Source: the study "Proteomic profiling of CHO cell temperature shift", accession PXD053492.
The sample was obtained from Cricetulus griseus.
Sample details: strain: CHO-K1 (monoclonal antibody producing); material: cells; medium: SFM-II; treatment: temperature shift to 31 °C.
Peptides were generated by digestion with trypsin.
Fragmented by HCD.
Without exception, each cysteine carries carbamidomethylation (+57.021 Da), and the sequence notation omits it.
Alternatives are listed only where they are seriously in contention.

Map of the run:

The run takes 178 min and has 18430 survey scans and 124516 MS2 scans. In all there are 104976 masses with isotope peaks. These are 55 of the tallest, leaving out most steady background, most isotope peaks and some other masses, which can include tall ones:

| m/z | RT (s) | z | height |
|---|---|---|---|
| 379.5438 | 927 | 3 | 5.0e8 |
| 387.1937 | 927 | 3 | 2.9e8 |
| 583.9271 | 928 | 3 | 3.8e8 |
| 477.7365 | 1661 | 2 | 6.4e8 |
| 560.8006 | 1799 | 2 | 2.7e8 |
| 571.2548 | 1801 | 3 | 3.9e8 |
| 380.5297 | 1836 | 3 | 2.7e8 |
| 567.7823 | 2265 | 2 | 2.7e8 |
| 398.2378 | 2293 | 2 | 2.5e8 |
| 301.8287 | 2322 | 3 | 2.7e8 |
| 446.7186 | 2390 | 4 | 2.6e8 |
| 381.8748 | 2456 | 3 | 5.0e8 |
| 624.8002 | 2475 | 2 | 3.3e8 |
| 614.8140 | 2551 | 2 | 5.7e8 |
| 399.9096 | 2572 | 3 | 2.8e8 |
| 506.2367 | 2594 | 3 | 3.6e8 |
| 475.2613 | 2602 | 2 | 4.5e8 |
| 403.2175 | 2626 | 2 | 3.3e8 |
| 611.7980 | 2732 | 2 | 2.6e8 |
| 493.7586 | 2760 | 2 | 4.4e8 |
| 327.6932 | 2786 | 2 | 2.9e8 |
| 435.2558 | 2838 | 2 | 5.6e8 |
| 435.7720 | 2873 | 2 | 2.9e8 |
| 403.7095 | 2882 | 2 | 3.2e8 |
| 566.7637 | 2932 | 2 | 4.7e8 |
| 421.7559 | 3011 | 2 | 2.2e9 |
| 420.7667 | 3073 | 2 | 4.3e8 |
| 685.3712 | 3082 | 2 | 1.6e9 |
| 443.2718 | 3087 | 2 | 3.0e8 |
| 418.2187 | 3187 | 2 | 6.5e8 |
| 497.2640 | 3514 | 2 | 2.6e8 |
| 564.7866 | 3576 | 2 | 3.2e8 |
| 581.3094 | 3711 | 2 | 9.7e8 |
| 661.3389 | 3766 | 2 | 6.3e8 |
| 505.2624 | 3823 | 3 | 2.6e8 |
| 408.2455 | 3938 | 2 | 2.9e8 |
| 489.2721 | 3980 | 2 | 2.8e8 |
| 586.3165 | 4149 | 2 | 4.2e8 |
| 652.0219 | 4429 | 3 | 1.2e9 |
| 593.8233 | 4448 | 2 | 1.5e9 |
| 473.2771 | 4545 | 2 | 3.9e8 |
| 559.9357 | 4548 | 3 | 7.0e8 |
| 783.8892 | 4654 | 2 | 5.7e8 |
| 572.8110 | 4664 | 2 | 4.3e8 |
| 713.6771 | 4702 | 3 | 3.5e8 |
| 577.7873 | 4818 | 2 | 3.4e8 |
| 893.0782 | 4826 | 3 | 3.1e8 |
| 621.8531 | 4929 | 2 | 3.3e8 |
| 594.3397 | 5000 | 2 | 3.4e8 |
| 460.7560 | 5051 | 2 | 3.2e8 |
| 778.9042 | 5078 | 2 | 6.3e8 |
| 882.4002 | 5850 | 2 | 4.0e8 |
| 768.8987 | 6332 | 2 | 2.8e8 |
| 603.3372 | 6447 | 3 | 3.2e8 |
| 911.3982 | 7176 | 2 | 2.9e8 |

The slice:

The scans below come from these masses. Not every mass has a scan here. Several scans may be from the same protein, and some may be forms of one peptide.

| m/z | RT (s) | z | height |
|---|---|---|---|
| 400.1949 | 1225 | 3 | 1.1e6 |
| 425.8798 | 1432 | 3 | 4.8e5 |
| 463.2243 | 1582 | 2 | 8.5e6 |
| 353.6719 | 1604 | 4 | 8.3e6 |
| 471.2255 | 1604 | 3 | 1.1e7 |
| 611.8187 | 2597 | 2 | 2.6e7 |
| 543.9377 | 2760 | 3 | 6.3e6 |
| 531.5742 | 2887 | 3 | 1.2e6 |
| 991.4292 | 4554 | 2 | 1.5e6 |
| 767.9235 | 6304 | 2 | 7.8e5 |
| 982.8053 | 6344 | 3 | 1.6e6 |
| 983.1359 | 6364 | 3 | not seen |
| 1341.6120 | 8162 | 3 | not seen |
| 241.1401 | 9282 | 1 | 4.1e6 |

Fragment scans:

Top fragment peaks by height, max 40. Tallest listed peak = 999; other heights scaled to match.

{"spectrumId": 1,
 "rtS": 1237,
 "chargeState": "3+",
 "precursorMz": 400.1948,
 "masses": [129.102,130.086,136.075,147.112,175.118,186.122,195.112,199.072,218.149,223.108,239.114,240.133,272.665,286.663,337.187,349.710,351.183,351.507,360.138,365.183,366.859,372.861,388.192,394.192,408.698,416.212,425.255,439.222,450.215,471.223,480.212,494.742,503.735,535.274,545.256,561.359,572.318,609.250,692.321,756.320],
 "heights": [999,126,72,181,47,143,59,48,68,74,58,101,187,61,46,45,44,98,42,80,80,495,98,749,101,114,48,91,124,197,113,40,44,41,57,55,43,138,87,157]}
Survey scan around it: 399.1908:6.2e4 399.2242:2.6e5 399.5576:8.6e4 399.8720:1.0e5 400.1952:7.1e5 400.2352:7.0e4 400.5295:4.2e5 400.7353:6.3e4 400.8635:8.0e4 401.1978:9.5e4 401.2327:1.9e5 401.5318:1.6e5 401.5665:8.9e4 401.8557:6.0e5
Shortlist:
#1 EKGKFEDM[Oxidation]AK (high)
Labelled peaks:
129.102 → y1-H2O
130.086 → y1-NH3
147.112 → y1
186.122 → internal KG
218.149 → y2
240.133 → b2-H2O
286.663 → b5-H2O 2+
351.183 → b6-H2O 2+
365.183 → y3
394.192 → p-H2O 3+
408.698 → b7-H2O 2+
416.212 → y4-CH4SO
425.255 → b4-H2O
439.222 → y8-CH4SO 2+
471.223 → y8 2+
480.212 → y4
535.274 → y9 2+
545.256 → y5-CH4SO
572.318 → b5-H2O
609.250 → y5
692.321 → y6-CH4SO
756.320 → y6

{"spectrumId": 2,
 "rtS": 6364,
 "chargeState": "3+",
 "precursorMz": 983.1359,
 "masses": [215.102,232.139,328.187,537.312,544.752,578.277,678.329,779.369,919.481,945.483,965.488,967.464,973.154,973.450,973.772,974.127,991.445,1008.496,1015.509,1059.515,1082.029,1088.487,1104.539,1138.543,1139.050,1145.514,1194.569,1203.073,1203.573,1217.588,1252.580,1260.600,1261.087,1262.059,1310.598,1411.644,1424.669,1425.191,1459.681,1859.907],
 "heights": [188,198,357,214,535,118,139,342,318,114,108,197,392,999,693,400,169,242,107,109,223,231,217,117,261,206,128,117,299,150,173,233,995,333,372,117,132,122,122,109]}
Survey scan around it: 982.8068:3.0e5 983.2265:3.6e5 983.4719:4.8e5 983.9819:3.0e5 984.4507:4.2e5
Shortlist:
#1 VDLVDEN[Deamidated]FTELRGEIAGPPDTPYEGGR (low)
Labelled peaks:
215.102 → b2
232.139 → y2
328.187 → b3
544.752 → y10 2+
678.329 → y6
779.369 → y7
973.450 → y9-H2O
991.445 → y9
1088.487 → y10
1139.050 → y21 2+
1145.514 → y11
1194.569 → y22-H2O 2+
1203.573 → y22 2+
1252.580 → y23-NH3 2+
1261.087 → y23 2+
1310.598 → y24 2+
1424.669 → y26 2+
1859.907 → b17

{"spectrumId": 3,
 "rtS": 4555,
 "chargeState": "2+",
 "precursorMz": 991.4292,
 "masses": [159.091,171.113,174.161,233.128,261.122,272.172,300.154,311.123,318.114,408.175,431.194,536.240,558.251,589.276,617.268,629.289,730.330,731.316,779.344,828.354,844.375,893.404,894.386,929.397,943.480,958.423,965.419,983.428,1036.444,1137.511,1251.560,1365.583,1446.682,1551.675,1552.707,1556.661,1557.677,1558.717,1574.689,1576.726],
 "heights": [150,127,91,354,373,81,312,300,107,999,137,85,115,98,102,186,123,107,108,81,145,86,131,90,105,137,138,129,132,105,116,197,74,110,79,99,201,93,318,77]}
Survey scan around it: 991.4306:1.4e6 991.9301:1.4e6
Shortlist:
#1 LGEMWNNTAADDKQPYE (high)
Labelled peaks:
159.091 → imm W
171.113 → b2
233.128 → internal PY-CO
261.122 → internal PY
300.154 → b3
311.123 → y2
318.114 → internal GEM
408.175 → y3
431.194 → b4
536.240 → y4
589.276 → a5
617.268 → b5
731.316 → b6
779.344 → y6
894.386 → y7
929.397 → b8-NH3
965.419 → y8
1036.444 → y9
1137.511 → y10
1251.560 → y11
1365.583 → y12
1551.675 → y13
1556.661 → b14-H2O
1557.677 → b14-NH3
1574.689 → b14

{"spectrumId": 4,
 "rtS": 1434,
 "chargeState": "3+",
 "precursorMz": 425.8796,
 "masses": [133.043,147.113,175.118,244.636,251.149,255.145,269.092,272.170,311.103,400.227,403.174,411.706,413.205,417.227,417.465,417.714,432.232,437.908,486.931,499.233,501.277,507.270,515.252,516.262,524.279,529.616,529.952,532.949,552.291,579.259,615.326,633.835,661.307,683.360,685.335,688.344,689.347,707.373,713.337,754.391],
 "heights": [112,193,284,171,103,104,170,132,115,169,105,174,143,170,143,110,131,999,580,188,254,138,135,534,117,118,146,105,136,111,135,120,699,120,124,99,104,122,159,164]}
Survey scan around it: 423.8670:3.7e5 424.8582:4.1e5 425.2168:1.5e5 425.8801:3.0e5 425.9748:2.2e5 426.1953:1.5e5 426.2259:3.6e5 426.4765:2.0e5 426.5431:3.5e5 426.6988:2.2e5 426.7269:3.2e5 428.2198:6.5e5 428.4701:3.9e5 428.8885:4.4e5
Shortlist:
#1 KCNIVCTQPR (high)
Labelled peaks:
133.043 → imm C(cam)
175.118 → y1
255.145 → y2-NH3
272.170 → y2
400.227 → y3
403.174 → b3
499.233 → b4-NH3
501.277 → y4
516.262 → b4
615.326 → b5
661.307 → y5

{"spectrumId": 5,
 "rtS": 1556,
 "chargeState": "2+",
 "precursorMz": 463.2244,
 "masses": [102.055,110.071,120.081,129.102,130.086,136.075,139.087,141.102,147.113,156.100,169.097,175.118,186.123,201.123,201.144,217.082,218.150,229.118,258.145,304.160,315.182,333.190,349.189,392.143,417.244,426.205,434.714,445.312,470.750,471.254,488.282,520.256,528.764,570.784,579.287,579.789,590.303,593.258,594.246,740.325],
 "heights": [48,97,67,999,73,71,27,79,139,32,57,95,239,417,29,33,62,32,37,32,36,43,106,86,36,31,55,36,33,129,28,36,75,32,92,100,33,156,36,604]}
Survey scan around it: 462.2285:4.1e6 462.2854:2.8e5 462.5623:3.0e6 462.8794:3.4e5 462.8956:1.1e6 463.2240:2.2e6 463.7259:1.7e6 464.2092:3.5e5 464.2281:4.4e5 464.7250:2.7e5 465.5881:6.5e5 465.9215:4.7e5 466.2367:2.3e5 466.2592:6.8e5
Shortlist:
#1 GKFEDMAK (high)
Labelled peaks:
102.055 → imm E
120.081 → imm F
129.102 → y1-H2O
130.086 → y1-NH3
147.113 → y1
169.097 → b2-NH3
186.123 → b2
201.123 → y2-NH3
218.150 → y2
315.182 → b3-H2O
333.190 → b3
349.189 → y3
392.143 → internal FED
434.714 → y7 2+
593.258 → y5
740.325 → y6

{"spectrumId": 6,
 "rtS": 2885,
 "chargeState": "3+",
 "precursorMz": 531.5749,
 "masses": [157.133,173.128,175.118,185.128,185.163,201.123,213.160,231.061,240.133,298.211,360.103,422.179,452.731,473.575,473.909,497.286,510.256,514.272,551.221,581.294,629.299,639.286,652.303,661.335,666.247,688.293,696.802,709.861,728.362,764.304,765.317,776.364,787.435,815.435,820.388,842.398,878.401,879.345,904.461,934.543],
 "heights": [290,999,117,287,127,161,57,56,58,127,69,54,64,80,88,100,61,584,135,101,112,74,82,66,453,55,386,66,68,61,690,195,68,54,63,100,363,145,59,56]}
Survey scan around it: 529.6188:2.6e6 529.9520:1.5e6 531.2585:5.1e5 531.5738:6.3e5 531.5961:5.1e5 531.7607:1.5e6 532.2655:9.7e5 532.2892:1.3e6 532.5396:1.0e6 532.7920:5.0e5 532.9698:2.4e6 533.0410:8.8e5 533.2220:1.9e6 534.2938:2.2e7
Shortlist:
#1 SLDDEEKFDPNQR (high)
Labelled peaks:
173.128 → a2
175.118 → y1
201.123 → b2
231.061 → internal DD
360.103 → internal DDE
452.731 → y7 2+
514.272 → y4
629.299 → y5
639.286 → y10 2+
688.293 → y11-NH3 2+
696.802 → y11 2+
776.364 → y6
904.461 → y7
Probably mixed in: ALIVDESCR [z=2] - b2 185.128, b3 298.211, y3 422.179, y4 551.221, y5 666.247, y6 765.317, y7 878.401

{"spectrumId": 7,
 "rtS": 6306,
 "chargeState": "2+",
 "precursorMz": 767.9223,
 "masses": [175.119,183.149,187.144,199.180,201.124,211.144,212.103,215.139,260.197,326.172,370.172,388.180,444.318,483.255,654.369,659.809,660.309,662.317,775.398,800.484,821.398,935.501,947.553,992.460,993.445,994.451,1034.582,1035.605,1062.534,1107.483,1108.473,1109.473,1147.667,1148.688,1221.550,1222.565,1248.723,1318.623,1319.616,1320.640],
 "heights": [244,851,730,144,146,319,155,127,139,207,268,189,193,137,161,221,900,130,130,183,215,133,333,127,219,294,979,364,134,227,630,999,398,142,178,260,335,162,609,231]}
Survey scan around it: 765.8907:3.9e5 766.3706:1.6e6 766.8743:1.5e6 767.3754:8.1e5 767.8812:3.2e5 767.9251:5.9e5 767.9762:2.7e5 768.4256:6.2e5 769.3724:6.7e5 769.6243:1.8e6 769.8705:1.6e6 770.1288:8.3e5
Shortlist:
#1 ASQTLSFQDIALLK (high)
Labelled peaks:
260.197 → y2
370.172 → b4-H2O
388.180 → b4
444.318 → y4
483.255 → b5-H2O
800.484 → y7
947.553 → y8
1034.582 → y9
1147.667 → y10
1248.723 → y11

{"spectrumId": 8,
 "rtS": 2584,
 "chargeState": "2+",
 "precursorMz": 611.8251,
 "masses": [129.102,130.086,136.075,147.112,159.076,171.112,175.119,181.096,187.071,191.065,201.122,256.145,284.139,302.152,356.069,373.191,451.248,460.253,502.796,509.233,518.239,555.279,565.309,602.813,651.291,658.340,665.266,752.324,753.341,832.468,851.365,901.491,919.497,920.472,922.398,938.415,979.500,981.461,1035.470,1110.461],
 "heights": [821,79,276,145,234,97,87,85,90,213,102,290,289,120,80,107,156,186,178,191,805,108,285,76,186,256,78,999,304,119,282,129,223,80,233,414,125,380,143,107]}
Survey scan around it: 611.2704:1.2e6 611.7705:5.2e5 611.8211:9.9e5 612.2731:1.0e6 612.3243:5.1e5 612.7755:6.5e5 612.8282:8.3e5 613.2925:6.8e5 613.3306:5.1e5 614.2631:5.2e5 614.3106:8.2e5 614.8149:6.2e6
Shortlist:
#1 IKGEHPGLSIGD (medium)
#2 IKGEHPGLSLGD (very low)
Leucine and isoleucine cannot be told apart here.
Labelled peaks for the leading candidate:
191.065 → y2
451.248 → b9-H2O 2+
460.253 → b9 2+
555.279 → y11 2+
565.309 → b5
602.813 → p-H2O 2+
658.340 → y7
832.468 → b8
901.491 → b9-H2O
919.497 → b9
981.461 → y10

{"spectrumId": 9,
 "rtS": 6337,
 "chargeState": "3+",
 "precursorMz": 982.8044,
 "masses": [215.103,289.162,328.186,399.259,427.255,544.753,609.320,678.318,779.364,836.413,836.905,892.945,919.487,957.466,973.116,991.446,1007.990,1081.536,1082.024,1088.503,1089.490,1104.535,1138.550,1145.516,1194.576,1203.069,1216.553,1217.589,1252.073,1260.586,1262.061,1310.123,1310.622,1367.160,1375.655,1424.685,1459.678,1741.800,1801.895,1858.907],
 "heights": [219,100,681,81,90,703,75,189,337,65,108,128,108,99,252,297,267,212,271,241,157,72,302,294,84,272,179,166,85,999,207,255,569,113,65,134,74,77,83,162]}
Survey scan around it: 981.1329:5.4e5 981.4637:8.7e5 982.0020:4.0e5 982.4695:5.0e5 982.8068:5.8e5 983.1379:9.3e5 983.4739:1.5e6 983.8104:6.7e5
Shortlist:
#1 VDLVDENFTELRGEIAGPPDTPYEGGR (high)
Labelled peaks:
215.103 → b2
289.162 → y3
328.186 → b3
399.259 → a4
427.255 → b4
544.753 → y10 2+
678.318 → y6
779.364 → y7
836.413 → y16 2+
892.945 → y17 2+
957.466 → y18 2+
991.446 → y9
1007.990 → y19 2+
1081.536 → y20 2+
1088.503 → y10
1138.550 → y21 2+
1145.516 → y11
1194.576 → y22-NH3 2+
1203.069 → y22 2+
1216.553 → y12
1252.073 → y23-NH3 2+
1260.586 → y23 2+
1310.123 → y24 2+
1310.622 → y24 2+ M+1
1801.895 → b16
1858.907 → b17

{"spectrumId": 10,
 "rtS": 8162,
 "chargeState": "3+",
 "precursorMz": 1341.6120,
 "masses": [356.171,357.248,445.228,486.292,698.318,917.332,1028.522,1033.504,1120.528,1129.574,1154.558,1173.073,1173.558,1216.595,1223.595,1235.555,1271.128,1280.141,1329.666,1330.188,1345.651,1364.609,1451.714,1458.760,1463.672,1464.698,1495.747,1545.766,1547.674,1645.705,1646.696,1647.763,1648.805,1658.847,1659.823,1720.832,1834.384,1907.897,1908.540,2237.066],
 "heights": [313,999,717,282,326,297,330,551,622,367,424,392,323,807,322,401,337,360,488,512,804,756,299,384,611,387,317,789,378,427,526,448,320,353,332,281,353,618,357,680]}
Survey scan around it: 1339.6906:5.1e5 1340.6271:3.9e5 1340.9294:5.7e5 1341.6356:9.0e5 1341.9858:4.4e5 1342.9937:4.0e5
Shortlist:
#1 ETSEDPEESWENLVSDEDLSALSLESTNAEDLEPIK picked at isotope +2 (fairly high)
#2 ETSEDPEESWEN[Deamidated]LVSDEDLSALSLESTNAEDLEPIK picked at isotope +1 (very low)
The 1 Da shift has two readings: isotope or deamidation.
Labelled peaks for the leading candidate:
357.248 → y3
486.292 → y4
917.332 → b8
1028.522 → y9
1129.574 → y10
1216.595 → y11
1345.651 → y12
1545.766 → y14
1645.705 → b14
1646.696 → b14 M+1
1658.847 → y15

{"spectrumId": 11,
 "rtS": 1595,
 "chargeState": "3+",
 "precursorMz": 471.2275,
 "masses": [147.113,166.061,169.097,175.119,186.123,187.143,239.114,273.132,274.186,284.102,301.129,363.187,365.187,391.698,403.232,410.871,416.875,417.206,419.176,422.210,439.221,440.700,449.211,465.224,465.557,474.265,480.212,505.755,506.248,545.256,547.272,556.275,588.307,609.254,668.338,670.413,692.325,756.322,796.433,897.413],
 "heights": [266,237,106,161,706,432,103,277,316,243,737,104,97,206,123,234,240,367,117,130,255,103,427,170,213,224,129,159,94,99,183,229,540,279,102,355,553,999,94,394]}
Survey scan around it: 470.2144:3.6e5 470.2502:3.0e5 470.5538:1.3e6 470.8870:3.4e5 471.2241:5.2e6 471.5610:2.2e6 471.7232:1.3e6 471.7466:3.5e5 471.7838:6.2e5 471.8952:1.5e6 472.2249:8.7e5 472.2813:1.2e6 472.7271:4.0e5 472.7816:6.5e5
Shortlist:
#1 VLEEGKFEDM[Oxidation]AK (fairly high)
Labelled peaks:
147.113 → y1
365.187 → y3
465.224 → p-H2O 3+
465.557 → p-NH3 3+
480.212 → y4
545.256 → y5-CH4SO
609.254 → y5
692.325 → y6-CH4SO
756.322 → y6

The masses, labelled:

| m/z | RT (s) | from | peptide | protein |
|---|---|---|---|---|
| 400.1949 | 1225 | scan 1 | EKGKFEDM[Oxidation]AK | HMGB1 |
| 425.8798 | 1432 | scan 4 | KCNIVCTQPR | DHX29 |
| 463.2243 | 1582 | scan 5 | GKFEDMAK | HMGB1 |
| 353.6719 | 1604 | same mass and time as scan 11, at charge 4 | VLEEGKFEDM[Oxidation]AK | a variant or close relative of HMGB1 |
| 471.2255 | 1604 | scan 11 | VLEEGKFEDM[Oxidation]AK | a variant or close relative of HMGB1 |
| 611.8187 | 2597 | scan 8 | IKGEHPGLSIGD (I or L uncertain) | HMGB1 |
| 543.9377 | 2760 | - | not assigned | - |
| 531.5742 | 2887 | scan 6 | SLDDEEKFDPNQR | DHX29 |
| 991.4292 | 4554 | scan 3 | LGEMWNNTAADDKQPYE | HMGB1 |
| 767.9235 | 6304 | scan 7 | ASQTLSFQDIALLK | DHX29 |
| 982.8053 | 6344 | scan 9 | VDLVDENFTELRGEIAGPPDTPYEGGR | Ube2k |
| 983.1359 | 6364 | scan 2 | VDLVDEN[Deamidated]FTELRGEIAGPPDTPYEGGR (only a guess) | Ube2k, if the peptide is right |
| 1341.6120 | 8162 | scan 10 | ETSEDPEESWENLVSDEDLSALSLESTNAEDLEPIK picked at isotope +2 | DHX29 |
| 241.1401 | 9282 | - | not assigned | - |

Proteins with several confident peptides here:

- Scans 1, 3, 5, 8 and 11: 5 peptides of High mobility group protein B1 (HMGB1, P07156) or of its close relatives.
- Scans 4, 6, 7 and 10: 4 peptides of ATP-dependent RNA helicase DHX29 (DHX29, A0A061IH80). These scans cover residues 248-260, 514-549, 621-630 and 1203-1216 of its 1405 residues.